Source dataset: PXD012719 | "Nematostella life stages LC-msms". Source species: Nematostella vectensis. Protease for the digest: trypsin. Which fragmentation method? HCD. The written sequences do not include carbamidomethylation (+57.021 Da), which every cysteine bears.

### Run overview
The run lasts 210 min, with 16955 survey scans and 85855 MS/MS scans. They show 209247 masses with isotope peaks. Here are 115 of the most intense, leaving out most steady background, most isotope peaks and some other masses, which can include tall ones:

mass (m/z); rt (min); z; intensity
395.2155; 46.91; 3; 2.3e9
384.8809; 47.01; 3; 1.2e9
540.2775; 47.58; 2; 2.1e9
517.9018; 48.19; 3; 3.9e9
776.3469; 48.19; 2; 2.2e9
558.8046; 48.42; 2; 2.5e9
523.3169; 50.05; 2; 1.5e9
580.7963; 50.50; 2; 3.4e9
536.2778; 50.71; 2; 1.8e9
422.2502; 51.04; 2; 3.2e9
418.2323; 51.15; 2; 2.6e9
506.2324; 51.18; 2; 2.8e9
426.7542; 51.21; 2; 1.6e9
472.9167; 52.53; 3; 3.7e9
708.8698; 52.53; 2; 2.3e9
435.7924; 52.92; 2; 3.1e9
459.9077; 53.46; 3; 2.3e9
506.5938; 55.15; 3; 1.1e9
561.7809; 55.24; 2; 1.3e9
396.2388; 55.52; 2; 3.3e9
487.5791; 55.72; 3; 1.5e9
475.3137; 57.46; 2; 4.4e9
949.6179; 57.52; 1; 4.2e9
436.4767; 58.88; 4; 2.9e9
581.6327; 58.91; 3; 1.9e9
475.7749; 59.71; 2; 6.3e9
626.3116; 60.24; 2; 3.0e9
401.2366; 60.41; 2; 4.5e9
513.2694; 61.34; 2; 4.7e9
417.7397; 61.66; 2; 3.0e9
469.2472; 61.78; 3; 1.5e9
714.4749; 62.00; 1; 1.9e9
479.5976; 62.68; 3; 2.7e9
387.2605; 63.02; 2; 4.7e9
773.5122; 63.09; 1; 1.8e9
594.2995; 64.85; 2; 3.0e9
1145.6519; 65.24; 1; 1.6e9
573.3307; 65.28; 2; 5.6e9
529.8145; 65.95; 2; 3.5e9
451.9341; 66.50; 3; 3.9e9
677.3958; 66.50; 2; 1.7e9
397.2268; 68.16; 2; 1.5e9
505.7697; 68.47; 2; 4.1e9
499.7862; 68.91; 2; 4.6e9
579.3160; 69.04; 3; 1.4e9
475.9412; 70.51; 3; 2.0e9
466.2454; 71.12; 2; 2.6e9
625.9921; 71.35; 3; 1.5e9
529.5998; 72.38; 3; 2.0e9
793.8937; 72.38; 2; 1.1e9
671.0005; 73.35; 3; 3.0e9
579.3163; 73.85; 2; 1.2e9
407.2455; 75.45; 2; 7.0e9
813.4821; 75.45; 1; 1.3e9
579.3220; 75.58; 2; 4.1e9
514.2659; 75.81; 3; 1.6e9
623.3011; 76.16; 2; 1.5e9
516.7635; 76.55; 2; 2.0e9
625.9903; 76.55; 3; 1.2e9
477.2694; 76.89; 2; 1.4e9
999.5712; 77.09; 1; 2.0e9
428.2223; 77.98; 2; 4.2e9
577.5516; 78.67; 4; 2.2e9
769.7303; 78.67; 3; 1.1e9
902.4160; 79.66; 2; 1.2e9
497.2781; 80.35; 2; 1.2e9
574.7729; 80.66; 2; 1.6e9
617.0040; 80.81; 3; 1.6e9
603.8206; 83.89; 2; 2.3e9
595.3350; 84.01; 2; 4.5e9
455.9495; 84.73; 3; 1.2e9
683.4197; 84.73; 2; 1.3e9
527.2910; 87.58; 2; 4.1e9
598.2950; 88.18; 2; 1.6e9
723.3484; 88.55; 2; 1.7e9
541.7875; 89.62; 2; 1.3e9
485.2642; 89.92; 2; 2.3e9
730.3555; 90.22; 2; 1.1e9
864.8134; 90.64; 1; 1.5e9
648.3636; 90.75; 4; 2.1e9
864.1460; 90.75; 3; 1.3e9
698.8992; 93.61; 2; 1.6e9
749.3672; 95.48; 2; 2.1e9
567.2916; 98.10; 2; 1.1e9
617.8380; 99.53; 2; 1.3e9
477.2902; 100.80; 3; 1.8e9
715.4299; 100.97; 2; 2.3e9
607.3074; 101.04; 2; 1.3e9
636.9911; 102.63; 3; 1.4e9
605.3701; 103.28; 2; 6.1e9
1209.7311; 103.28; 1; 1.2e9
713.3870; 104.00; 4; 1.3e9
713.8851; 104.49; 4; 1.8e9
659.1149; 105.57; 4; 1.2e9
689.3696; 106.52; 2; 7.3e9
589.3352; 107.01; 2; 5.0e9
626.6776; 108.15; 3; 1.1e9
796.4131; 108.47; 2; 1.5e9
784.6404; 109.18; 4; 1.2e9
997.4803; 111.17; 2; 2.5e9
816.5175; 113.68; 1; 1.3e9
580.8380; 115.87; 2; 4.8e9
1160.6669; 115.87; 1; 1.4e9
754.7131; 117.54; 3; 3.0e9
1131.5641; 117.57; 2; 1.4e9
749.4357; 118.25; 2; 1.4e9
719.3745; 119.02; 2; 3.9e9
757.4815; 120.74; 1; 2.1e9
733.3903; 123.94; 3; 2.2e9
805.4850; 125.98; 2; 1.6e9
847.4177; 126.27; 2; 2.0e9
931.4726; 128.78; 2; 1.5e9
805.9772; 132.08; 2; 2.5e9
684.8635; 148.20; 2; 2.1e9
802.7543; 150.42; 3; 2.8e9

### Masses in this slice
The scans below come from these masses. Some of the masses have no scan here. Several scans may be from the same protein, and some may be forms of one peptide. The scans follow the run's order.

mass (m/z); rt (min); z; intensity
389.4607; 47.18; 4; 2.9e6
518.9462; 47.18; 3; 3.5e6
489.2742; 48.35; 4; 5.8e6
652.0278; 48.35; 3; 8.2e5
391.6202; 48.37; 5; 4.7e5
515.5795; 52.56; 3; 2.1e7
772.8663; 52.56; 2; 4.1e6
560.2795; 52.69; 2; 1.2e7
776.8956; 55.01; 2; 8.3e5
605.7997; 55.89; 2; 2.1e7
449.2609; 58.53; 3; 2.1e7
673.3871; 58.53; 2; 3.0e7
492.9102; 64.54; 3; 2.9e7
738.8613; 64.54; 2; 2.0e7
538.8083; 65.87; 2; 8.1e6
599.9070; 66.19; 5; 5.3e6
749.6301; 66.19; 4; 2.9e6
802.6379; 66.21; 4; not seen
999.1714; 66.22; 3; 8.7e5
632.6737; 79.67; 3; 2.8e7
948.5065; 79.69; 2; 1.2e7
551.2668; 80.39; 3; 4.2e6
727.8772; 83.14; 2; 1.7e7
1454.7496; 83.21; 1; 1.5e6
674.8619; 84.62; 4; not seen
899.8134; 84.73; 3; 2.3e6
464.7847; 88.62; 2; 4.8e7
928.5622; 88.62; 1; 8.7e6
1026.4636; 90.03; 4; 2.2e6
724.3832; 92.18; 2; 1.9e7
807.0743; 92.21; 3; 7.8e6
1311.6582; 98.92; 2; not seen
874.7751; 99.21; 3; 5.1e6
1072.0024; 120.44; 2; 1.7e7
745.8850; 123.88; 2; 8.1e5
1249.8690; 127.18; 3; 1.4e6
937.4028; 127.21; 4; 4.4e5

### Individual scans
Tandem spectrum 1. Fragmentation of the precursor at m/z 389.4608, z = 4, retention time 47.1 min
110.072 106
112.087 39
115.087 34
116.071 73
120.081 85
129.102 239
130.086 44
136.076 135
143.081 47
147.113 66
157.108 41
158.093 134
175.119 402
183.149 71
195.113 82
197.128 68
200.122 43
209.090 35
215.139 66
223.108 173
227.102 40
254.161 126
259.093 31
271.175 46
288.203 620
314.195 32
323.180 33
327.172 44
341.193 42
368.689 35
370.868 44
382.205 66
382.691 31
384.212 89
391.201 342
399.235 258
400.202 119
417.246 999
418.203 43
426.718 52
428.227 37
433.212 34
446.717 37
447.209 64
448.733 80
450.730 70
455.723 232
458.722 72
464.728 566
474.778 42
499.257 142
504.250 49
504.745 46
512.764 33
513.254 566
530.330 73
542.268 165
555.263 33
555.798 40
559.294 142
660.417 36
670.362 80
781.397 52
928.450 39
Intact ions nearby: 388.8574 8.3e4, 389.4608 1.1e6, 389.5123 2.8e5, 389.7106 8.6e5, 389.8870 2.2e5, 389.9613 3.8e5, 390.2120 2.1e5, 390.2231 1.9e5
Fragment ions: 112.087 = immonium R-NH3 | 157.108 = y1-H2O+ | 158.093 = y1-NH3+ | 175.119 = y1+ | 200.122 = y3-H2O++ | 209.090 = internal EP-H2O | 227.102 = internal EP | 254.161 = b2+ | 259.093 = internal EE | 271.175 = y2-NH3+ | 288.203 = y2+ | 314.195 = y5++ | 323.180 = b3-H2O+ | 327.172 = b6-NH3++ | 341.193 = b3+ | 391.201 = b7-H2O++ | 399.235 = y3-H2O+ | 400.202 = b7++ | 417.246 = y3+ | 428.227 = b4+ | 455.723 = b8-H2O++ | 464.728 = b8++ | 504.250 = b9-H2O++ | 504.745 = b9-NH3++ | 513.254 = b9++ | 530.330 = y4+ | 542.268 = b5+ | 555.798 = y9-NH3++ | 670.362 = b6+ | 781.397 = b7-H2O+ | 928.450 = b8+
Possible peptides:
- RPSSNKEEPIEIR (99%)
Source protein: Calponin-homology (CH) domain-containing protein (NEMVEDRAFT_v1g239614, A7RNL3)

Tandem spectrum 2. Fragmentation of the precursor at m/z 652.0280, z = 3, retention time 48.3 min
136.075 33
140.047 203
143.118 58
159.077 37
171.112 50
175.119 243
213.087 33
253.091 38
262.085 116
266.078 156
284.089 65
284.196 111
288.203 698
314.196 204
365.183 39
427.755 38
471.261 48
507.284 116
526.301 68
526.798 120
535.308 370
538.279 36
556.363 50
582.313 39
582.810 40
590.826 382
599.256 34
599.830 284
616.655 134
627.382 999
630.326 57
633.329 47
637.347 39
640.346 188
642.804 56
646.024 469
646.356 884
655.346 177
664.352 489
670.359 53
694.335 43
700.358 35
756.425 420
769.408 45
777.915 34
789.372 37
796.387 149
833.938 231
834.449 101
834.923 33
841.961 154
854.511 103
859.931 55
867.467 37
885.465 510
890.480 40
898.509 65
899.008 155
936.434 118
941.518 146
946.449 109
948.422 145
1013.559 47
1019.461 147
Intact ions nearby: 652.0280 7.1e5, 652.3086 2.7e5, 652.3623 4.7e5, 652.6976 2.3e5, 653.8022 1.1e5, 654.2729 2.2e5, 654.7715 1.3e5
Against scan 1, the neutral mass is about 399.25 Da heavier. Recurring here: that scan's y1+, y2+ and y5++. Moved by the same mass, divided by the ion's charge: scan 1's b5+ to 941.518 (b9+ here), b7++ to 599.830 (b11++ here), b8++ to 664.352 (b12++ here).
Fragment ions: 159.077 = b2+ | 175.119 = y1+ | 288.203 = y2+ | 314.196 = y5++ | 471.261 = b9++ | 507.284 = y8++ | 526.301 = b10-H2O++ | 526.798 = b10-NH3++ | 535.308 = b10++ | 556.363 = b5+ | 590.826 = b11-H2O++ | 599.830 = b11++ | 627.382 = y5+ | 646.024 = precursor-H2O+++ | 646.356 = precursor-NH3+++ | 655.346 = b12-H2O++ | 664.352 = b12++ | 756.425 = y6+ | 777.915 = y13++ | 833.938 = b15++ | 841.961 = y14++ | 885.465 = y7+ | 890.480 = b16++ | 898.509 = y15++ | 941.518 = b9+ | 1013.559 = y8+
Possible peptides:
- GTLKRPSSNKEEPIEIR (99%)
Source protein: Calponin-homology (CH) domain-containing protein (NEMVEDRAFT_v1g239614, A7RNL3)

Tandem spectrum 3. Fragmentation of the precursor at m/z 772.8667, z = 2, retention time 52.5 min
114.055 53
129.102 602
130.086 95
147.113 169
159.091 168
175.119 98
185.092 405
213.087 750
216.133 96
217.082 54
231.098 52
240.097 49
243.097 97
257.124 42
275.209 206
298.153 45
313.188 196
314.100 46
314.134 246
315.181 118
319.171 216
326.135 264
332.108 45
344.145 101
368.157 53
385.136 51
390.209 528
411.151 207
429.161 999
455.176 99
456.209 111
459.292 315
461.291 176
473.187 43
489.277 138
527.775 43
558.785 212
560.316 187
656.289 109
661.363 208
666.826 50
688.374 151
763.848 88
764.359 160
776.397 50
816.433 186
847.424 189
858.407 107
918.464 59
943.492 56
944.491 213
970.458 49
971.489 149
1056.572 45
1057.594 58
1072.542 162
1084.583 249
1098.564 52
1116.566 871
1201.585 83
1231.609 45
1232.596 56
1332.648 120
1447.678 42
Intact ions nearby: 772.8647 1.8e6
Fragment ions: 129.102 = y1-H2O+ | 130.086 = y1-NH3+ | 147.113 = y1+ | 159.091 = immonium W | 185.092 = a2+ | 213.087 = b2+ | 217.082 = internal DT | 275.209 = y2+ | 314.100 = internal DTD-H2O | 314.134 = b3+ | 315.181 = internal WK | 332.108 = internal DTD | 411.151 = b4-H2O+ | 429.161 = b4+ | 456.209 = internal PTAAD | 461.291 = y3+ | 558.785 = y10++ | 661.363 = y5+ | 666.826 = y12++ | 763.848 = precursor-H2O++ | 764.359 = precursor-NH3++ | 776.397 = y6+ | 847.424 = y7+ | 918.464 = y8+ | 1098.564 = y10-H2O+ | 1116.566 = y10+ | 1231.609 = y11+ | 1332.648 = y12+ | 1447.678 = y13+
Possible peptides:
- PDTDPTAADAEWKK (99%)
Source protein: Calponin-homology (CH) domain-containing protein (NEMVEDRAFT_v1g239614, A7RNL3)

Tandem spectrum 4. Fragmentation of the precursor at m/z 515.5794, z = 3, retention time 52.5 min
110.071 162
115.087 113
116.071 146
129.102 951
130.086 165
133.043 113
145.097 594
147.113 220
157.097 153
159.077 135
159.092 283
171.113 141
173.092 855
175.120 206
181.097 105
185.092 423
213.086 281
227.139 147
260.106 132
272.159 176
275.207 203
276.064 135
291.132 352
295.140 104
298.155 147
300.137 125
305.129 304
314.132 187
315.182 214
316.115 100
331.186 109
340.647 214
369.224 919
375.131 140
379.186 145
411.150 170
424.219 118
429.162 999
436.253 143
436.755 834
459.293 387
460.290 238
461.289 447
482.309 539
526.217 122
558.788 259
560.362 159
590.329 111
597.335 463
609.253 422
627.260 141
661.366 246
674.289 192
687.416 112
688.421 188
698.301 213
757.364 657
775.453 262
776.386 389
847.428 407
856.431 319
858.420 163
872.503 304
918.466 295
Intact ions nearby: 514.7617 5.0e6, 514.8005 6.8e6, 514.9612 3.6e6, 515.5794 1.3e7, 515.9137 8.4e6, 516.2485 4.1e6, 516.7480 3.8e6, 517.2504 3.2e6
The same neutral mass as scan 3, in a different charge state and at about the same time. Recurring here: scan 3's y1+, y2+, y3+, y5+, y6+, y7+, y8+ and y10++.
Fragment ions: 129.102 = y1-H2O+ | 130.086 = y1-NH3+ | 147.113 = y1+ | 159.092 = immonium W | 185.092 = a2+ | 213.086 = b2+ | 275.207 = y2+ | 314.132 = b3+ | 316.115 = internal DAE | 331.186 = y5++ | 411.150 = b4-H2O+ | 424.219 = y7++ | 429.162 = b4+ | 461.289 = y3+ | 526.217 = b5+ | 558.788 = y10++ | 590.329 = y4+ | 609.253 = b6-H2O+ | 627.260 = b6+ | 661.366 = y5+ | 698.301 = b7+ | 776.386 = y6+ | 847.428 = y7+ | 918.466 = y8+
Possible peptides:
- PDTDPTAADAEWKK (99%)
Source protein: Calponin-homology (CH) domain-containing protein (NEMVEDRAFT_v1g239614, A7RNL3)

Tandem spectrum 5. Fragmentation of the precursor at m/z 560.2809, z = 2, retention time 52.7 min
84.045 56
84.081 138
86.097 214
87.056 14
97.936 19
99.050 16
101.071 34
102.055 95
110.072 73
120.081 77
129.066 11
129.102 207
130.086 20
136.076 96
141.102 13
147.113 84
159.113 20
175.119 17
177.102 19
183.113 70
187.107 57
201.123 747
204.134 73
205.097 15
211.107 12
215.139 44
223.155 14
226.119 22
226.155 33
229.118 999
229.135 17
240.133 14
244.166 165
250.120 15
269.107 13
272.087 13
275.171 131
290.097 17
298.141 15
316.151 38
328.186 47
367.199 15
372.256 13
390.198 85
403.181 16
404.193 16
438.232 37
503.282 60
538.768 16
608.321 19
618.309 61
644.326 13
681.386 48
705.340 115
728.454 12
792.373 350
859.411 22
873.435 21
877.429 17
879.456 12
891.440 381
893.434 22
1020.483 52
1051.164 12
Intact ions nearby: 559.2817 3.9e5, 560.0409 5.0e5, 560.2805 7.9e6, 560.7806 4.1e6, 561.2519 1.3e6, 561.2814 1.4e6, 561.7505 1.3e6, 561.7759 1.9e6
Fragment ions: 84.045 = immonium E-H2O | 84.081 = immonium K-NH3 | 86.097 = immonium L/I | 101.071 = internal AG-CO | 102.055 = immonium E | 129.066 = internal AG | 129.102 = y1-H2O+ | 130.086 = y1-NH3+ | 147.113 = y1+ | 187.107 = y2-NH3+ | 201.123 = a2+ | 204.134 = y2+ | 211.107 = b2-H2O+ | 229.118 = b2+ | 272.087 = internal SSD-H2O | 275.171 = y3+ | 290.097 = internal SSD | 298.141 = internal EVS-H2O | 316.151 = internal EVS | 328.186 = b3+ | 390.198 = y4+ | 403.181 = internal EVSS | 503.282 = y5+ | 618.309 = y6+ | 705.340 = y7+ | 792.373 = y8+ | 873.435 = y9-H2O+ | 891.440 = y9+ | 1020.483 = y10+
Possible peptides:
- VEVSSDLDAGK (99%)
Source protein: Calponin-homology (CH) domain-containing protein (NEMVEDRAFT_v1g239614, A7RNL3)

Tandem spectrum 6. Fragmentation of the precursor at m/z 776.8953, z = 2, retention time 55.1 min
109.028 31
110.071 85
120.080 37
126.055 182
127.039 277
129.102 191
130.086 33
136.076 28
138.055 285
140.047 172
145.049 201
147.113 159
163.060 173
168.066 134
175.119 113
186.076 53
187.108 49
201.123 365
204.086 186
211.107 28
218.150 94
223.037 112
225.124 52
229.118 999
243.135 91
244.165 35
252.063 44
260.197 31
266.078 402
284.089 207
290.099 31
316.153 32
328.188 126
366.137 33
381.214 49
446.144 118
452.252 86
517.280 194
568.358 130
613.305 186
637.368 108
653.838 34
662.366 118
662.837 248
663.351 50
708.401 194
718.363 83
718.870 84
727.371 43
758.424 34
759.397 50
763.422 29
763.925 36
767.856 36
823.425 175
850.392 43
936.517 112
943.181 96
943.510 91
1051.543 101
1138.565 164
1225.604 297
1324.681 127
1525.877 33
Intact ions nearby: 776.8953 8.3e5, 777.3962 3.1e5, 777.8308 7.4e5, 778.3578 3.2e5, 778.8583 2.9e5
Relative to scan 5, the neutral mass is about 433.23 Da heavier. The peaks in common include that scan's b2+, b3+ and y1+. Moved by the same mass: that scan's y2+ to 637.368 (y6+ here), y3+ to 708.401 (y7+ here), y4+ to 823.425 (y8+ here), y5+ to 936.517 (y9+ here), y6+ to 1051.543 (y10+ here).
Fragment ions: 129.102 = y1-H2O+ | 130.086 = y1-NH3+ | 136.076 = immonium Y | 147.113 = y1+ | 187.108 = internal VS | 201.123 = a2+ | 211.107 = b2-H2O+ | 218.150 = y2+ | 229.118 = b2+ | 290.099 = internal SSD | 316.153 = internal EVS | 328.188 = b3+ | 381.214 = y3+ | 452.252 = y4+ | 613.305 = y12++ | 637.368 = y6+ | 653.838 = y13-H2O++ | 662.837 = y13++ | 708.401 = y7+ | 718.363 = y14-H2O++ | 718.870 = y14-H2O++ iso1 | 727.371 = y14++ | 823.425 = y8+ | 936.517 = y9+ | 1051.543 = y10+ | 1138.565 = y11+ | 1225.604 = y12+ | 1324.681 = y13+
Possible peptides:
- VEVSSDLDAGKAYAK (99%)
Source protein: Calponin-homology (CH) domain-containing protein (NEMVEDRAFT_v1g239614, A7RNL3)

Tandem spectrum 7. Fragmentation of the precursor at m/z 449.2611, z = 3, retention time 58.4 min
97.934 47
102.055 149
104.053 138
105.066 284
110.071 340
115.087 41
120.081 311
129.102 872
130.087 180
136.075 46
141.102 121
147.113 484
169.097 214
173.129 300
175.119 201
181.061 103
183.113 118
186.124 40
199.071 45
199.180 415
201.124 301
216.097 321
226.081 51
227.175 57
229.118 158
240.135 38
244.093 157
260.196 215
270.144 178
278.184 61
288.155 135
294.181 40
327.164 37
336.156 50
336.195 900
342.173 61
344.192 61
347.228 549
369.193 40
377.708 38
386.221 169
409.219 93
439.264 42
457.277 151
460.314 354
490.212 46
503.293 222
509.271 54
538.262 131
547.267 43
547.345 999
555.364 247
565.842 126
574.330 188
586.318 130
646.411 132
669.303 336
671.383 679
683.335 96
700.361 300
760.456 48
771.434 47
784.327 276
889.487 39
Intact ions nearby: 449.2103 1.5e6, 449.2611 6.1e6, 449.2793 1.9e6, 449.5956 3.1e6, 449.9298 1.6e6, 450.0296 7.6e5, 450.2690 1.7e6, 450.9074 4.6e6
Fragment ions: 102.055 = immonium E | 129.102 = y1-H2O+ | 130.087 = y1-NH3+ | 147.113 = y1+ | 199.071 = b2-NH3+ | 216.097 = b2+ | 260.196 = y2+ | 270.144 = internal SIS-H2O | 288.155 = internal SIS | 327.164 = b3-NH3+ | 342.173 = b6-NH3++ | 344.192 = b3+ | 347.228 = y3+ | 439.264 = b4-H2O+ | 457.277 = b4+ | 460.314 = y4+ | 547.345 = y5+ | 565.842 = y10++ | 586.318 = b5+ | 646.411 = y6+ | 683.335 = b6-NH3+ | 700.361 = b6+ | 760.456 = y7+
Possible peptides:
- SQKIENVSISLK (99%)
Source protein: Calponin-homology (CH) domain-containing protein (NEMVEDRAFT_v1g239614, A7RNL3)

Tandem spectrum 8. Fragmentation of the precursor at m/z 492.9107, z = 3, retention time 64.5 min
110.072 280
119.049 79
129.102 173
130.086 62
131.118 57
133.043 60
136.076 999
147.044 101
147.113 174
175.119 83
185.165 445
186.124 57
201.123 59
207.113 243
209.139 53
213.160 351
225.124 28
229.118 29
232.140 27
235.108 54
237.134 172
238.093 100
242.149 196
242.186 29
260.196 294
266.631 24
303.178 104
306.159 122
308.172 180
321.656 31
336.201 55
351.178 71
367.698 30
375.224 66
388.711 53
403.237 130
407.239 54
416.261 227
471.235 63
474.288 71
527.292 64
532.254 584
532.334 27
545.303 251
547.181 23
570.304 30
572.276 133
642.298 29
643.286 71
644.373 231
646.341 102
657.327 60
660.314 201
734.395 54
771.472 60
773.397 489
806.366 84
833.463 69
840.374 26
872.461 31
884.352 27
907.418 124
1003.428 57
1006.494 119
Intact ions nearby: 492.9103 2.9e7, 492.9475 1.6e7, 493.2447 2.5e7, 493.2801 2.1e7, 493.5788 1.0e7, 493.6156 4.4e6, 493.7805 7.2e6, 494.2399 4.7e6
Fragment ions: 110.072 = immonium H | 129.102 = y1-H2O+ | 130.086 = y1-NH3+ | 133.043 = immonium C(cam) | 136.076 = immonium Y | 147.113 = y1+ | 207.113 = a2+ | 235.108 = b2+ | 242.186 = y2-H2O+ | 260.196 = y2+ | 308.172 = internal AVH | 336.201 = internal VHV | 375.224 = y3+ | 407.239 = internal AVHV | 471.235 = b4+ | 474.288 = y4+ | 570.304 = b5+ | 572.276 = y10++ | 646.341 = y6+ | 657.327 = y12++ | 806.366 = y7+ | 907.418 = y8+ | 1003.428 = b9+ | 1006.494 = y9+
Possible peptides:
- YAVHVTCGDVDIK (99%)
Source protein: Calponin-homology (CH) domain-containing protein (NEMVEDRAFT_v1g239614, A7RNL3)

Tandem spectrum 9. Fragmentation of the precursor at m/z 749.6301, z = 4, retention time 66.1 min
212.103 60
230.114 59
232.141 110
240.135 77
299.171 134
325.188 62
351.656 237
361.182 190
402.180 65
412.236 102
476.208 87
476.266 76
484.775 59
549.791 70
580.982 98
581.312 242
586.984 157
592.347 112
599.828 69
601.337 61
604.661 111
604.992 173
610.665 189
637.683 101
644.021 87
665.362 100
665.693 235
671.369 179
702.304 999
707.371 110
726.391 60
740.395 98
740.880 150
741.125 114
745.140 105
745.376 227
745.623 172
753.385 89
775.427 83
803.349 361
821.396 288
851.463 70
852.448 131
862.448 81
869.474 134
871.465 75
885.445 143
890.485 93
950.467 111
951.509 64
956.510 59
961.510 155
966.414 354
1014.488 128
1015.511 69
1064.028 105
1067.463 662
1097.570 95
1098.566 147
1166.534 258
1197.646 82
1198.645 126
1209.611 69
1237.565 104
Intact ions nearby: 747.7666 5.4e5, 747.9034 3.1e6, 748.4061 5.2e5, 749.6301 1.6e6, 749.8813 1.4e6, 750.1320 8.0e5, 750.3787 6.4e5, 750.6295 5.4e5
Fragment ions: 212.103 = b2-H2O+ | 230.114 = b2+ | 232.141 = y2+ | 325.188 = b3-H2O+ | 351.656 = y6++ | 361.182 = y3+ | 402.180 = y7++ | 476.208 = y4+ | 476.266 = b9-NH3++ | 484.775 = b9++ | 586.984 = b16+++ | 610.665 = b17+++ | 665.362 = b6-H2O+ | 702.304 = y6+ | 726.391 = b13++ | 745.376 = precursor-NH3++++ | 745.623 = precursor-NH3++++ iso1 | 753.385 = b7-NH3+ | 803.349 = y7+ | 821.396 = y15++ | 851.463 = b8-H2O+ | 852.448 = b8-NH3+ | 869.474 = b8+ | 871.465 = b16-NH3++ | 885.445 = y16++ | 951.509 = b9-NH3+ | 956.510 = b18-NH3++ | 966.414 = y8+ | 1014.488 = y18++ | 1064.028 = y19++ | 1067.463 = y9+ | 1166.534 = y10+ | 1209.611 = b11-NH3+ | 1237.565 = y11+
Possible peptides:
- QTIKPDSVVEEKPGIHAVTYTPEDEGR (99%)
Source protein: Calponin-homology (CH) domain-containing protein (NEMVEDRAFT_v1g239614, A7RNL3)

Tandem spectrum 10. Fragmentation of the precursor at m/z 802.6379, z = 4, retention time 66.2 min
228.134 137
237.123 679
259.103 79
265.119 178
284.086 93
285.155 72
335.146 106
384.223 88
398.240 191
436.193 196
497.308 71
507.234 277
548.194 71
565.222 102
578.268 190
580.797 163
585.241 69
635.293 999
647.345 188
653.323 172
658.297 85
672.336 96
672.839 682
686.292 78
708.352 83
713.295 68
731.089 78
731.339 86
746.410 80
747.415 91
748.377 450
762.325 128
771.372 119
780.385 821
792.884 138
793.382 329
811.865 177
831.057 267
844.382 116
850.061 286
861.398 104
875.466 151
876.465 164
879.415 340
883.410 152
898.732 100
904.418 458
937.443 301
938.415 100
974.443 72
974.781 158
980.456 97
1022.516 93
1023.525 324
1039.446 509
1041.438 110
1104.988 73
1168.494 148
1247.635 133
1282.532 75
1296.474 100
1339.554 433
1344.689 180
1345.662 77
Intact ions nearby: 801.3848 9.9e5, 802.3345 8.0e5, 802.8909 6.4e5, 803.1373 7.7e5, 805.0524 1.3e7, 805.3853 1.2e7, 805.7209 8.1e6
Fragment ions: 335.146 = y2+ | 398.240 = b4+ | 497.308 = b5+ | 585.241 = y4+ | 686.292 = y5+ | 762.325 = y12++ | 811.865 = y13++ | 831.057 = y21+++ | 850.061 = y22+++ | 861.398 = y14++ | 904.418 = y23+++ | 937.443 = y24+++ | 1104.988 = y18++ | 1296.474 = y10+
Possible peptides:
- LGVQVYGPGKTEQEVVVKDNEDHTYSCR (90%)
Source protein: Calponin-homology (CH) domain-containing protein (NEMVEDRAFT_v1g239614, A7RNL3)

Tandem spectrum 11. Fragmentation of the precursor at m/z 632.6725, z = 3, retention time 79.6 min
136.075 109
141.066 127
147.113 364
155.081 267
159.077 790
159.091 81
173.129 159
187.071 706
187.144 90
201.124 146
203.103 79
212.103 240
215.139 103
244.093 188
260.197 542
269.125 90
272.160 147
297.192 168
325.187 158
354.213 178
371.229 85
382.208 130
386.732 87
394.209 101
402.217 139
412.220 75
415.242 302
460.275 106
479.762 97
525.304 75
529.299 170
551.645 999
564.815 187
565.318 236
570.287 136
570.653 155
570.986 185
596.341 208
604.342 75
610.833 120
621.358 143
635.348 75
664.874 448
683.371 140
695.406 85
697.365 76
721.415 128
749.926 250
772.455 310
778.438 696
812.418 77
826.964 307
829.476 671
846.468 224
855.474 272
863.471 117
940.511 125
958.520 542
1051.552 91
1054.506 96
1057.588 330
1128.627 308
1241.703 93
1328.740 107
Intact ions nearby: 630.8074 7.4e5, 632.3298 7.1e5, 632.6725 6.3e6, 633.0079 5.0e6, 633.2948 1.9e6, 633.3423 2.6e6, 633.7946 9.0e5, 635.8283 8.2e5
Fragment ions: 147.113 = y1+ | 155.081 = internal GP | 159.077 = a2+ | 173.129 = internal LS-CO | 187.071 = b2+ | 201.124 = internal LS | 212.103 = internal GPG | 244.093 = b3+ | 260.197 = y2+ | 269.125 = internal GPGG | 272.160 = internal SLA | 325.187 = internal PGGL | 371.229 = y3-H2O+ | 386.732 = y7++ | 412.220 = internal PGGLS | 415.242 = y8++ | 460.275 = y4+ | 479.762 = y9++ | 525.304 = internal PGGLSL | 529.299 = y10++ | 551.645 = y17+++ | 564.815 = y11++ | 565.318 = y11++ iso1 | 570.653 = y18+++ | 570.986 = y18+++ iso1 | 621.358 = y12++ | 664.874 = y13++ | 721.415 = y14++ | 749.926 = y15++ | 772.455 = y7+ | 778.438 = y16++ | 826.964 = y17++ | 829.476 = y8+ | 846.468 = y18-H2O++ | 855.474 = y18++ | 940.511 = y9-H2O+ | 958.520 = y9+ | 1057.588 = y10+ | 1128.627 = y11+ | 1241.703 = y12+ | 1328.740 = y13+
Possible peptides:
- DAGPGGLSLAVEGPSKAEIK (99%)
Source protein: Calponin-homology (CH) domain-containing protein (NEMVEDRAFT_v1g239614, A7RNL3)

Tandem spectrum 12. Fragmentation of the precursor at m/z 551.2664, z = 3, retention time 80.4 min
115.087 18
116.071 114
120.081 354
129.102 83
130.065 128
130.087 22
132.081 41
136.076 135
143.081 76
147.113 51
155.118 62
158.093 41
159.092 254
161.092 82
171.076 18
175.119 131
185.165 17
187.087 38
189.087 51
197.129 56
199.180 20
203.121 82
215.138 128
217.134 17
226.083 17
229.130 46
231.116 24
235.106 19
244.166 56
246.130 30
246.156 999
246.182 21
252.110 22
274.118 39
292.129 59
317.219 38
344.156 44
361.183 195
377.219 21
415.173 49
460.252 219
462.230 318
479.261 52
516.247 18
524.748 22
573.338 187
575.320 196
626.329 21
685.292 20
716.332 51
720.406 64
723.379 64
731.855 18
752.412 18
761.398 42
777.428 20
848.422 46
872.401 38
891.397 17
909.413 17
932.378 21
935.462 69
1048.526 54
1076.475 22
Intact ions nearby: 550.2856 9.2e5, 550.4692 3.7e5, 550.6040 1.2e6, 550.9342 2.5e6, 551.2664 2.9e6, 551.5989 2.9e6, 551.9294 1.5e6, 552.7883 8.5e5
Fragment ions: 120.081 = immonium F | 158.093 = y1-NH3+ | 175.119 = y1+ | 203.121 = a2+ | 229.130 = y2-NH3+ | 231.116 = b2+ | 246.156 = y2+ | 344.156 = y3-NH3+ | 361.183 = y3+ | 460.252 = y4+ | 573.338 = y5+ | 685.292 = b6-H2O+ | 720.406 = y6+ | 932.378 = b8+
Possible peptides:
- VMTNQENDFLVDAR (90%)
Source protein: Calponin-homology (CH) domain-containing protein (NEMVEDRAFT_v1g239614, A7RNL3)

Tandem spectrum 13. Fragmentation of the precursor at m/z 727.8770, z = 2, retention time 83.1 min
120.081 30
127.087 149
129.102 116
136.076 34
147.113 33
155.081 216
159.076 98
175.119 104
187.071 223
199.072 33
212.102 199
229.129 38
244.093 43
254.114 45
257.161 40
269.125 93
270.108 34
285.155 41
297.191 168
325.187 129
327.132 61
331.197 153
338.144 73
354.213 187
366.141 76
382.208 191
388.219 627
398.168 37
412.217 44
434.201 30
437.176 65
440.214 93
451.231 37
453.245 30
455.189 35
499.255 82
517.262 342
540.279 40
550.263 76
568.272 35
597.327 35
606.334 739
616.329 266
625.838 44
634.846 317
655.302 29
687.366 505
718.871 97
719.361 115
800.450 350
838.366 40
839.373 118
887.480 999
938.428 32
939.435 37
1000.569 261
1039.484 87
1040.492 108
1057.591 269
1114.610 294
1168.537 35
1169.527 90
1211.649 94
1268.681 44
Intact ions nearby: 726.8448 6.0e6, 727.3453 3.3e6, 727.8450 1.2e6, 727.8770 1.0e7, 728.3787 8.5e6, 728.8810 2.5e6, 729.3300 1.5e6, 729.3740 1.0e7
Against scan 11, the neutral mass is about 441.26 Da lighter. Shared peaks include that scan's b2+, b3+ and y1+. Moved by the same mass: scan 11's y7+ to 331.197 (y3+ here), y8+ to 388.219 (y4+ here), y9+ to 517.262 (y5+ here), y10+ to 616.329 (y6+ here), y11+ to 687.366 (y7+ here).
Fragment ions: 127.087 = internal GP-CO | 129.102 = y1-H2O+ | 147.113 = y1+ | 155.081 = internal GP | 159.076 = a2+ | 187.071 = b2+ | 212.102 = internal GPG | 244.093 = b3+ | 269.125 = internal GPGG | 325.187 = internal PGGL | 331.197 = y3+ | 388.219 = y4+ | 398.168 = b5+ | 412.217 = internal PGGLS | 437.176 = b6-H2O+ | 455.189 = b6+ | 499.255 = y5-H2O+ | 517.262 = y5+ | 540.279 = a7+ | 550.263 = b7-H2O+ | 568.272 = b7+ | 597.327 = y13-H2O++ | 606.334 = y13++ | 616.329 = y6+ | 625.838 = y14-H2O++ | 634.846 = y14++ | 655.302 = b8+ | 687.366 = y7+ | 718.871 = precursor-H2O++ | 719.361 = precursor-NH3++ | 800.450 = y8+ | 887.480 = y9+ | 1000.569 = y10+ | 1057.591 = y11+ | 1114.610 = y12+ | 1268.681 = y14+
Possible peptides:
- DAGPGGLSLAVEGPSK (99%)
Source protein: Calponin-homology (CH) domain-containing protein (NEMVEDRAFT_v1g239614, A7RNL3)

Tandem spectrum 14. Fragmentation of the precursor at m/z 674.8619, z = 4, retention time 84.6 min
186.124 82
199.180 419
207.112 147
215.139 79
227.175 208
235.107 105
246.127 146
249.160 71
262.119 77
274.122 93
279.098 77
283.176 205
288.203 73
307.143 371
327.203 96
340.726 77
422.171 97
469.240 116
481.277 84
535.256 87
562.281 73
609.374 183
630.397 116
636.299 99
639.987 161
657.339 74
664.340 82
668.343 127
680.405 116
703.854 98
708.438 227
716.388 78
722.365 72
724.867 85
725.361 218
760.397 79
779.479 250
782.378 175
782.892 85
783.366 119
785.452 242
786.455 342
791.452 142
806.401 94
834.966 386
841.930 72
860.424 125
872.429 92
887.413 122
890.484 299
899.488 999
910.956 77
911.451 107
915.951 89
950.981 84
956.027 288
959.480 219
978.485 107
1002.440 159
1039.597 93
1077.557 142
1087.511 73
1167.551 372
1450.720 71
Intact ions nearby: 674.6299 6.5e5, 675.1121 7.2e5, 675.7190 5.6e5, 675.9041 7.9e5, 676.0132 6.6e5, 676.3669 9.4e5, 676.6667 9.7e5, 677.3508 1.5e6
Fragment ions: 283.176 = internal PGK | 307.143 = y2+ | 327.203 = internal KPT | 422.171 = y3+ | 469.240 = internal PTGVN | 481.277 = internal PGKPT | 535.256 = y4+ | 609.374 = b7+ | 636.299 = y5+ | 639.987 = y17+++ | 708.438 = b8+ | 725.361 = y12++ | 779.479 = b9+ | 782.378 = y13++ | 783.366 = y6+ | 860.424 = y15++ | 910.956 = y16++ | 911.451 = y16++ iso1 | 950.981 = y17-NH3++ | 959.480 = y17++ | 1167.551 = y9+
Possible peptides:
- VKVAGPGVAPTGVNPGKPTWFTIDCK (99%)
Source protein: Calponin-homology (CH) domain-containing protein (NEMVEDRAFT_v1g239614, A7RNL3)

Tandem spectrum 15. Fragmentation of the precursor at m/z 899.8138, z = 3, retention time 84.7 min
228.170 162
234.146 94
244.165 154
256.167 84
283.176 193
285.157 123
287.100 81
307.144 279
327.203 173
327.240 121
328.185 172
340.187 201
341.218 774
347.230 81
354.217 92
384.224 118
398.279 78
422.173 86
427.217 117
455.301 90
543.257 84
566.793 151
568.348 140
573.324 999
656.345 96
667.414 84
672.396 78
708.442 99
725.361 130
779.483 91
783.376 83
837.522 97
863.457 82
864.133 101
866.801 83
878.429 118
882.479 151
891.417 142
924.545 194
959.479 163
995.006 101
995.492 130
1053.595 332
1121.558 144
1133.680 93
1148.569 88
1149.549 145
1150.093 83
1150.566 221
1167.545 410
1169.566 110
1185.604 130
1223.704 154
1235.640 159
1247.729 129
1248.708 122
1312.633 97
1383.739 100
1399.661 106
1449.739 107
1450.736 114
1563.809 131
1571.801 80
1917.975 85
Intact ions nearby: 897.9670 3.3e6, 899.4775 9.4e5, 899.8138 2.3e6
Fragment ions: 228.170 = b2+ | 283.176 = internal PGK | 307.144 = y2+ | 327.203 = internal KPT | 327.240 = b3+ | 384.224 = internal GKPT | 398.279 = b4+ | 422.173 = y3+ | 455.301 = b5+ | 708.442 = b8+ | 725.361 = y12++ | 779.483 = b9+ | 783.376 = y6+ | 959.479 = y17++ | 995.006 = y18++ | 1121.558 = y21++ | 1133.680 = b13+ | 1149.549 = y9-H2O+ | 1150.093 = y22++ | 1167.545 = y9+ | 1185.604 = y23++ | 1247.729 = b14+ | 1449.739 = y12+ | 1450.736 = y12+ iso1 | 1917.975 = y17+
Possible peptides:
- VKVAGPGVAPTGVNPGKPTWFTIDCK with an M+1 precursor (90%)
Source protein: Calponin-homology (CH) domain-containing protein (NEMVEDRAFT_v1g239614, A7RNL3)

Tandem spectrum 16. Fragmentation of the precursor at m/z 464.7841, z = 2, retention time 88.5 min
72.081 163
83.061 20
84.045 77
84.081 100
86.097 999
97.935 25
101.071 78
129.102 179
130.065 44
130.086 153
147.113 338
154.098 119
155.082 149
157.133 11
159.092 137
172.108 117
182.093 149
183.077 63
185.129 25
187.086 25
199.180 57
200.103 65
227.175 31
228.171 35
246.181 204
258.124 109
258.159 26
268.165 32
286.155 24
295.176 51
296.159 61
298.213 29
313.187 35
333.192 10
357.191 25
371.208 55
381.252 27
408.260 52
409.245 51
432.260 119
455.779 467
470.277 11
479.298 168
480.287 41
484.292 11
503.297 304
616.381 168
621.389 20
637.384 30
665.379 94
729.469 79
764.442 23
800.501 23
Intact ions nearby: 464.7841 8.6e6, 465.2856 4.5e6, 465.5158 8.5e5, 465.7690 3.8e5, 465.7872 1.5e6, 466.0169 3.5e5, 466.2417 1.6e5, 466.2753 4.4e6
Fragment ions: 72.081 = immonium V | 84.045 = immonium Q-NH3 | 84.081 = immonium K-NH3 | 86.097 = immonium L/I | 101.071 = a1+ | 129.102 = y1-H2O+ | 130.086 = y1-NH3+ | 147.113 = y1+ | 157.133 = internal AL-CO | 159.092 = immonium W | 172.108 = a2+ | 182.093 = b2-H2O+ | 183.077 = b2-NH3+ | 185.129 = internal AL | 199.180 = internal LL-CO | 200.103 = b2+ | 227.175 = internal LL | 228.171 = y2-H2O+ | 246.181 = y2+ | 258.124 = internal AW | 258.159 = internal WV-CO | 286.155 = internal WV | 295.176 = b3-H2O+ | 296.159 = b3-NH3+ | 298.213 = internal ALL | 313.187 = b3+ | 357.191 = internal AWV | 371.208 = internal LAW | 408.260 = b4-H2O+ | 409.245 = b4-NH3+ | 432.260 = y3+ | 455.779 = precursor-H2O++ | 470.277 = internal LAWV | 479.298 = b5-H2O+ | 484.292 = internal LLAW | 503.297 = y4+ | 616.381 = y5+ | 665.379 = b6-H2O+ | 729.469 = y6+ | 764.442 = b7-H2O+ | 800.501 = y7+
Possible peptides:
- QALLAWVK (99%)
Source protein: Calponin-homology (CH) domain-containing protein (NEMVEDRAFT_v1g239614, A7RNL3)

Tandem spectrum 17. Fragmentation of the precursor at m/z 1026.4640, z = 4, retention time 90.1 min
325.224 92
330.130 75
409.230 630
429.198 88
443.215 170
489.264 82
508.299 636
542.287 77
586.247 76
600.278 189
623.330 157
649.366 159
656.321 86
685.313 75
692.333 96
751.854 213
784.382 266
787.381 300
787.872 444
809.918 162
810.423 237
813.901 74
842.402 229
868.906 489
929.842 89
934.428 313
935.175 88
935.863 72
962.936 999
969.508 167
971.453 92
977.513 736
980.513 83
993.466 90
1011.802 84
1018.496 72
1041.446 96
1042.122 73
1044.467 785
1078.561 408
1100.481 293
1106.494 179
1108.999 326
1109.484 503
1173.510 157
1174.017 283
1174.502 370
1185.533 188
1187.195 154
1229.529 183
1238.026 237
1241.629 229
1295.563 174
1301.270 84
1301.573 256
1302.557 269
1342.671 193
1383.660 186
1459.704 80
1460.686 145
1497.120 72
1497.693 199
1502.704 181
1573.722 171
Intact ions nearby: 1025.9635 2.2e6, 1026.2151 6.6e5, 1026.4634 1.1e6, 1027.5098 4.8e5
Fragment ions: 325.224 = internal PVK | 330.130 = internal VDD | 409.230 = y3+ | 429.198 = b4+ | 443.215 = internal VDDL | 489.264 = y8++ | 508.299 = y4+ | 542.287 = b5+ | 600.278 = internal PVKCD | 623.330 = y5+ | 656.321 = b6+ | 692.333 = b12++ | 751.854 = y12++ | 784.382 = b7+ | 787.381 = y13++ | 868.906 = y14++ | 934.428 = y15++ | 962.936 = y16++ | 977.513 = y8+ | 980.513 = b9+ | 1044.467 = y17++ | 1078.561 = y9+ | 1100.481 = y18-NH3++ | 1108.999 = y18++ | 1173.510 = y19++ | 1174.017 = b20-NH3++ | 1229.529 = y20-NH3++ | 1238.026 = y20++ | 1241.629 = y10+ | 1302.557 = y21++ | 1342.671 = y11+ | 1383.660 = b12+ | 1502.704 = y12+ | 1573.722 = y13+
Possible peptides:
- VVDDLNQPVKCDIEEEEYGMYACTYTPEKDVPHR with an M+3 precursor (99%)
Source protein: Calponin-homology (CH) domain-containing protein (NEMVEDRAFT_v1g239614, A7RNL3)

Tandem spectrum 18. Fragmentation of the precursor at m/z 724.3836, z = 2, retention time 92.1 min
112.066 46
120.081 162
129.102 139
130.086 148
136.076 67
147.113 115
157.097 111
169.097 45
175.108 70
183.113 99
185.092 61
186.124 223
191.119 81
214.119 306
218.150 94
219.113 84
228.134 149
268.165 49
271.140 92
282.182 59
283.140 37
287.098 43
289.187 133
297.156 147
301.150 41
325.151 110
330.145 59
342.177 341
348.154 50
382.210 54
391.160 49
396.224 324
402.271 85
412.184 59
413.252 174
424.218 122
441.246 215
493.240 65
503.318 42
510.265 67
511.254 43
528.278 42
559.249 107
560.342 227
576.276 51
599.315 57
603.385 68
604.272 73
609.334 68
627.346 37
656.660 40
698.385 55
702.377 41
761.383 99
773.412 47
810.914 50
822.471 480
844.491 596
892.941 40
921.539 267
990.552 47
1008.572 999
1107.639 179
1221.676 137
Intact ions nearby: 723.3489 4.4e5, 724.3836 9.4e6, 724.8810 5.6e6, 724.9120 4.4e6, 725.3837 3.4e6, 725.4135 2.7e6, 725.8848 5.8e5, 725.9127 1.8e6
Fragment ions: 120.081 = immonium F | 129.102 = y1-H2O+ | 130.086 = y1-NH3+ | 147.113 = y1+ | 191.119 = a2+ | 219.113 = b2+ | 391.160 = b4+ | 576.276 = a6+ | 603.385 = y5+ | 604.272 = b6+ | 844.491 = y8+
Possible peptides:
- FAGDNVPGSPFLVK (90%)
Source protein: Calponin-homology (CH) domain-containing protein (NEMVEDRAFT_v1g239614, A7RNL3)

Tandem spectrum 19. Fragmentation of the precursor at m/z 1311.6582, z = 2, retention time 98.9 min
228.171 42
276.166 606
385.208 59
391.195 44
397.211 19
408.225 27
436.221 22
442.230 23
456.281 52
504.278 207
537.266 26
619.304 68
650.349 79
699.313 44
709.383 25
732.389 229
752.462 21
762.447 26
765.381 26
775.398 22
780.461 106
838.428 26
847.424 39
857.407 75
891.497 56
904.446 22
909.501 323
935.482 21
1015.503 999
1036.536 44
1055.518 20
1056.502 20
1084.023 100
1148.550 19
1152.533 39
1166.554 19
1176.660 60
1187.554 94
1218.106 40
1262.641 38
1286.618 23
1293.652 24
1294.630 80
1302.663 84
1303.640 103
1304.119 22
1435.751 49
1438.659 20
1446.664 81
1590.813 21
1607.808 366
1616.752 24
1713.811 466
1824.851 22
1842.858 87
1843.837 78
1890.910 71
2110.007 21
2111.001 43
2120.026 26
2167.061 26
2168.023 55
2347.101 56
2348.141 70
Fragment ions: 228.171 = b2+ | 276.166 = y2+ | 391.195 = y3+ | 397.211 = internal PGIE | 456.281 = b4+ | 504.278 = y4+ | 619.304 = y5+ | 650.349 = b7-NH3+ | 709.383 = b14-H2O++ | 732.389 = y6+ | 752.462 = a8+ | 762.447 = b8-H2O+ | 780.461 = b8+ | 847.424 = y7+ | 857.407 = y16++ | 891.497 = b9-H2O+ | 909.501 = b9+ | 1015.503 = y9+ | 1055.518 = y20++ | 1084.023 = y21++ | 1148.550 = y22++ | 1176.660 = b12+ | 1187.554 = y11+ | 1286.618 = y12+ | 1302.663 = precursor-H2O++ | 1435.751 = b14+ | 1446.664 = y13+ | 1607.808 = b16+ | 1616.752 = y15+ | 1713.811 = y16+ | 1824.851 = y17-H2O+ | 1842.858 = y17+ | 1890.910 = b19+ | 2110.007 = y20+ | 2111.001 = y20+ iso1 | 2167.061 = y21+
Possible peptides:
- VKVEGPGIEPGICVGDPADIDIDTR (99%)
Source protein: Calponin-homology (CH) domain-containing protein (NEMVEDRAFT_v1g239614, A7RNL3)

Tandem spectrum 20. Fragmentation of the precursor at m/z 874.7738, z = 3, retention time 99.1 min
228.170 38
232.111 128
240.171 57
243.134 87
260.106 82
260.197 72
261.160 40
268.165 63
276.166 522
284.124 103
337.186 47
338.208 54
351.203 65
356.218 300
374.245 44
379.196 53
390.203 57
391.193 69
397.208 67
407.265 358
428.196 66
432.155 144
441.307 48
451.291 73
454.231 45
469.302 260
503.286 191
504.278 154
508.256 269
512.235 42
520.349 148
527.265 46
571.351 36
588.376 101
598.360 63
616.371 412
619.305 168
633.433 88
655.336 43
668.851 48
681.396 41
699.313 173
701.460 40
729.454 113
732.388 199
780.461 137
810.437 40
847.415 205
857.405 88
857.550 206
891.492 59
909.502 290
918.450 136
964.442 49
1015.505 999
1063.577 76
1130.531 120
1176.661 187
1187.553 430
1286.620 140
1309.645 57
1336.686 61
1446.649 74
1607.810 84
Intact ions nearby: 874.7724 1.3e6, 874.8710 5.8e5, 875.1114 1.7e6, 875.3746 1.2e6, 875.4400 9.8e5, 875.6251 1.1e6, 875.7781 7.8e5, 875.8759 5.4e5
The same neutral mass as scan 19, at another charge and at about the same time. Recurring here: that scan's y5+, y6+, y7+, y9+, y11+, y12+, y13+ and y16++.
Fragment ions: 228.170 = b2+ | 232.111 = internal CV-CO | 243.134 = internal IE | 260.106 = internal CV | 268.165 = internal PGI | 276.166 = y2+ | 284.124 = internal EGP | 391.193 = y3+ | 397.208 = internal PGIE | 428.196 = internal PGIC | 432.155 = internal CVGD | 504.278 = y4+ | 508.256 = y9++ | 512.235 = internal PADID | 527.265 = internal PGICV | 619.305 = y5+ | 668.851 = b13++ | 732.388 = y6+ | 780.461 = b8+ | 847.415 = y7+ | 857.405 = y16++ | 891.492 = b9-H2O+ | 909.502 = b9+ | 918.450 = y8+ | 1015.505 = y9+ | 1063.577 = b11+ | 1130.531 = y10+ | 1176.661 = b12+ | 1187.553 = y11+ | 1286.620 = y12+ | 1336.686 = b13+ | 1446.649 = y13+ | 1607.810 = b16+
Possible peptides:
- VKVEGPGIEPGICVGDPADIDIDTR (99%)
Source protein: Calponin-homology (CH) domain-containing protein (NEMVEDRAFT_v1g239614, A7RNL3)

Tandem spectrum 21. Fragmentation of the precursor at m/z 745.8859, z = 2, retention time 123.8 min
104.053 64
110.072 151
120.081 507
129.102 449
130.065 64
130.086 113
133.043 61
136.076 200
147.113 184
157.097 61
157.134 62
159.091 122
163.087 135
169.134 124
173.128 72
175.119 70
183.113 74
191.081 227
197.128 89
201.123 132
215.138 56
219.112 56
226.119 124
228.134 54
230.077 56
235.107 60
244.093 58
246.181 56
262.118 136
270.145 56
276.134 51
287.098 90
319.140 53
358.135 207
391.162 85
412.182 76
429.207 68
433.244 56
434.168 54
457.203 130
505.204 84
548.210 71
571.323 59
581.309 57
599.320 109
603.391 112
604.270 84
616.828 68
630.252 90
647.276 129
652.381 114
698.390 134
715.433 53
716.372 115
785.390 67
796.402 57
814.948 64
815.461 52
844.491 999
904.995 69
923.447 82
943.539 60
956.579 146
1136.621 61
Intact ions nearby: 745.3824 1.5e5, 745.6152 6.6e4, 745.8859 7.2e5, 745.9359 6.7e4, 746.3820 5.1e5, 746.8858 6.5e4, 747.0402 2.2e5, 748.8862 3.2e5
Compared with scan 18, this peptide measures about 43.00 Da heavier. The peaks in common include scan 18's y1+, y5+ and y8+. Moved by the same mass: scan 18's b2+ to 262.118, b4+ to 434.168, b6+ to 647.276.
Fragment ions: 120.081 = immonium F | 129.102 = y1-H2O+ | 130.086 = y1-NH3+ | 147.113 = y1+ | 163.087 = a1+ | 191.081 = b1+ | 244.093 = internal AGD | 246.181 = y2+ | 262.118 = b2+ | 287.098 = internal GDN | 319.140 = b3+ | 358.135 = internal AGDN | 434.168 = b4+ | 548.210 = b5+ | 599.320 = internal PGSPFL | 603.391 = y5+ | 630.252 = b6-NH3+ | 647.276 = b6+ | 844.491 = y8+
Possible peptides:
- (+43.01)-FAGDNVPGSPFLVK (85%)
Source protein: Calponin-homology (CH) domain-containing protein (NEMVEDRAFT_v1g239614, A7RNL3)

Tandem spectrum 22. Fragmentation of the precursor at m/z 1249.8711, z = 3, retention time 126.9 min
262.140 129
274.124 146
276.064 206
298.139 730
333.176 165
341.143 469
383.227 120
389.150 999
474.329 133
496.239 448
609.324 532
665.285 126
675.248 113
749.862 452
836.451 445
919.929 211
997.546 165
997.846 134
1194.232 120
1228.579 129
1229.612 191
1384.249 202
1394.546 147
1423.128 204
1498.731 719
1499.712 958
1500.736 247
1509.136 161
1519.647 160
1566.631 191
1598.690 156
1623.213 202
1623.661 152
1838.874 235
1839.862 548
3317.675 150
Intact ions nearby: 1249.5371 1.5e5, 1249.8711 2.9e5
Fragment ions: 262.140 = y2+ | 274.124 = internal CI | 276.064 = internal DC | 333.176 = y3+ | 341.143 = internal PNE | 389.150 = b3+ | 496.239 = y4+ | 609.324 = y5+ | 749.862 = y13++ | 836.451 = y7+ | 919.929 = y16++ | 1229.612 = y10+ | 1498.731 = y13+ | 1838.874 = y16+
Possible peptides:
- IDCIDNGDGSCDVHYWPNEPGDYMVNILYADK with an M+2 precursor (75%)
- IDCIDN(+0.98)GDGSCDVHYWPNEPGDYMVNILYADK with an M+1 precursor (10%)
Source protein: Calponin-homology (CH) domain-containing protein (NEMVEDRAFT_v1g239614, A7RNL3)

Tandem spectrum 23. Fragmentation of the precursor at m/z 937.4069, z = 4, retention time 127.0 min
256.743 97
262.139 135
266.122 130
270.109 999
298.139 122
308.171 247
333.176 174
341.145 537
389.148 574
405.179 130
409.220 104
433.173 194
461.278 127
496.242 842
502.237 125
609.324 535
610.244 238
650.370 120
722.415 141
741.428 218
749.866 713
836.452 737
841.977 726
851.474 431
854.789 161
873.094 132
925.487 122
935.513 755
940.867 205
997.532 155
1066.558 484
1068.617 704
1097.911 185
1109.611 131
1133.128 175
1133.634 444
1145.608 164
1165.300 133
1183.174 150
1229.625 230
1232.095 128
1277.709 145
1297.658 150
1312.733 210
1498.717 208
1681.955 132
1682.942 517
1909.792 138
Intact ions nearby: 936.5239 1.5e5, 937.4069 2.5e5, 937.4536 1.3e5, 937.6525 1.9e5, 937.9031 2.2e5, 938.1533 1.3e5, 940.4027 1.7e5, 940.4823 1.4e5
Fragment ions: 262.139 = y2+ | 270.109 = internal PGD | 333.176 = y3+ | 341.145 = internal PNE | 389.148 = b3+ | 433.173 = internal PGDY | 461.278 = internal ILYA | 496.242 = y4+ | 502.237 = b4+ | 609.324 = y5+ | 610.244 = internal PNEPGD | 722.415 = y6+ | 749.866 = y13++ | 836.452 = y7+ | 935.513 = y8+ | 1066.558 = y9+ | 1229.625 = y10+ | 1498.717 = y13+
Possible peptides:
- IDCIDNGDGSCDVHYWPNEPGDYMVNILYADK with an M+1 precursor (70%)
- IDCIDN(+0.98)GDGSCDVHYWPNEPGDYMVNILYADK (15%)
Source protein: Calponin-homology (CH) domain-containing protein (NEMVEDRAFT_v1g239614, A7RNL3)

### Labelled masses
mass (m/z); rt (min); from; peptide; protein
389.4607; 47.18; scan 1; RPSSNKEEPIEIR; Calponin-homology (CH) domain-containing protein (A7RNL3)
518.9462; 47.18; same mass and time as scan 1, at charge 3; RPSSNKEEPIEIR; Calponin-homology (CH) domain-containing protein (A7RNL3)
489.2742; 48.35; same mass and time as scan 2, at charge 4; GTLKRPSSNKEEPIEIR; Calponin-homology (CH) domain-containing protein (A7RNL3)
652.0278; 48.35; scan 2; GTLKRPSSNKEEPIEIR; Calponin-homology (CH) domain-containing protein (A7RNL3)
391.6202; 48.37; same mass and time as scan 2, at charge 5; GTLKRPSSNKEEPIEIR; Calponin-homology (CH) domain-containing protein (A7RNL3)
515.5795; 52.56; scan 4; PDTDPTAADAEWKK; Calponin-homology (CH) domain-containing protein (A7RNL3)
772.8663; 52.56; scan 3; PDTDPTAADAEWKK; Calponin-homology (CH) domain-containing protein (A7RNL3)
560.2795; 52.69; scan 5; VEVSSDLDAGK; Calponin-homology (CH) domain-containing protein (A7RNL3)
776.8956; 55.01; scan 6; VEVSSDLDAGKAYAK; Calponin-homology (CH) domain-containing protein (A7RNL3)
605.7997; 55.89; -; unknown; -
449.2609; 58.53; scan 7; SQKIENVSISLK; Calponin-homology (CH) domain-containing protein (A7RNL3)
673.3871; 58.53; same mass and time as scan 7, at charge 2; SQKIENVSISLK; Calponin-homology (CH) domain-containing protein (A7RNL3)
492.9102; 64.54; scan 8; YAVHVTCGDVDIK; Calponin-homology (CH) domain-containing protein (A7RNL3)
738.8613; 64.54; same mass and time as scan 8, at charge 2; YAVHVTCGDVDIK; Calponin-homology (CH) domain-containing protein (A7RNL3)
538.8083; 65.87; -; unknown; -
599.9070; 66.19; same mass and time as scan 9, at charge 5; QTIKPDSVVEEKPGIHAVTYTPEDEGR; Calponin-homology (CH) domain-containing protein (A7RNL3)
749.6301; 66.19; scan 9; QTIKPDSVVEEKPGIHAVTYTPEDEGR; Calponin-homology (CH) domain-containing protein (A7RNL3)
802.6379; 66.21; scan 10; LGVQVYGPGKTEQEVVVKDNEDHTYSCR; Calponin-homology (CH) domain-containing protein (A7RNL3)
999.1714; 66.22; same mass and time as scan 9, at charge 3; QTIKPDSVVEEKPGIHAVTYTPEDEGR; Calponin-homology (CH) domain-containing protein (A7RNL3)
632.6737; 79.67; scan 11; DAGPGGLSLAVEGPSKAEIK; Calponin-homology (CH) domain-containing protein (A7RNL3)
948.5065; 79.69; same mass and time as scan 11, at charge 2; DAGPGGLSLAVEGPSKAEIK; Calponin-homology (CH) domain-containing protein (A7RNL3)
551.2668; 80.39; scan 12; VMTNQENDFLVDAR; Calponin-homology (CH) domain-containing protein (A7RNL3)
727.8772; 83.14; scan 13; DAGPGGLSLAVEGPSK; Calponin-homology (CH) domain-containing protein (A7RNL3)
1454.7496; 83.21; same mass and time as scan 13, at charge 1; DAGPGGLSLAVEGPSK; Calponin-homology (CH) domain-containing protein (A7RNL3)
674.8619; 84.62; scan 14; VKVAGPGVAPTGVNPGKPTWFTIDCK; Calponin-homology (CH) domain-containing protein (A7RNL3)
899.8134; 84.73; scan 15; VKVAGPGVAPTGVNPGKPTWFTIDCK with an M+1 precursor; Calponin-homology (CH) domain-containing protein (A7RNL3)
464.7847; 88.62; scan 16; QALLAWVK; Calponin-homology (CH) domain-containing protein (A7RNL3)
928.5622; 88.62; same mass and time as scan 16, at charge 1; QALLAWVK; Calponin-homology (CH) domain-containing protein (A7RNL3)
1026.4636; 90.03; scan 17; VVDDLNQPVKCDIEEEEYGMYACTYTPEKDVPHR with an M+3 precursor; Calponin-homology (CH) domain-containing protein (A7RNL3)
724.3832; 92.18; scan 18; FAGDNVPGSPFLVK; Calponin-homology (CH) domain-containing protein (A7RNL3)
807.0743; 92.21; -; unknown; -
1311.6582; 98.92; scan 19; VKVEGPGIEPGICVGDPADIDIDTR; Calponin-homology (CH) domain-containing protein (A7RNL3)
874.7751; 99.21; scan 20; VKVEGPGIEPGICVGDPADIDIDTR; Calponin-homology (CH) domain-containing protein (A7RNL3)
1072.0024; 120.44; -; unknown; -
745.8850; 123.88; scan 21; (+43.01)-FAGDNVPGSPFLVK; Calponin-homology (CH) domain-containing protein (A7RNL3)
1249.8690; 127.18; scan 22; IDCIDNGDGSCDVHYWPNEPGDYMVNILYADK with an M+2 precursor (uncertain); Calponin-homology (CH) domain-containing protein (A7RNL3)
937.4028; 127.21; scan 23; IDCIDNGDGSCDVHYWPNEPGDYMVNILYADK with an M+1 precursor (uncertain); Calponin-homology (CH) domain-containing protein (A7RNL3)

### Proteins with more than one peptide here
- Scans 1, 2, 3, 4, 5, 6, 7, 8, 9, 10, 11, 12, 13, 14, 15, 16, 17, 18, 19, 20, 21, 22 and 23: 18 peptides of Calponin-homology (CH) domain-containing protein (NEMVEDRAFT_v1g239614, A7RNL3). These scans cover residues 352-365, 422-433, 490-497, 638-665, 800-814, 1072-1084, 1239-1270, 1290-1314, 1325-1358, 1386-1411, 1717-1743, 1880-1893, 1942-1955, 2088-2107 and 2186-2202 of its 3367 residues.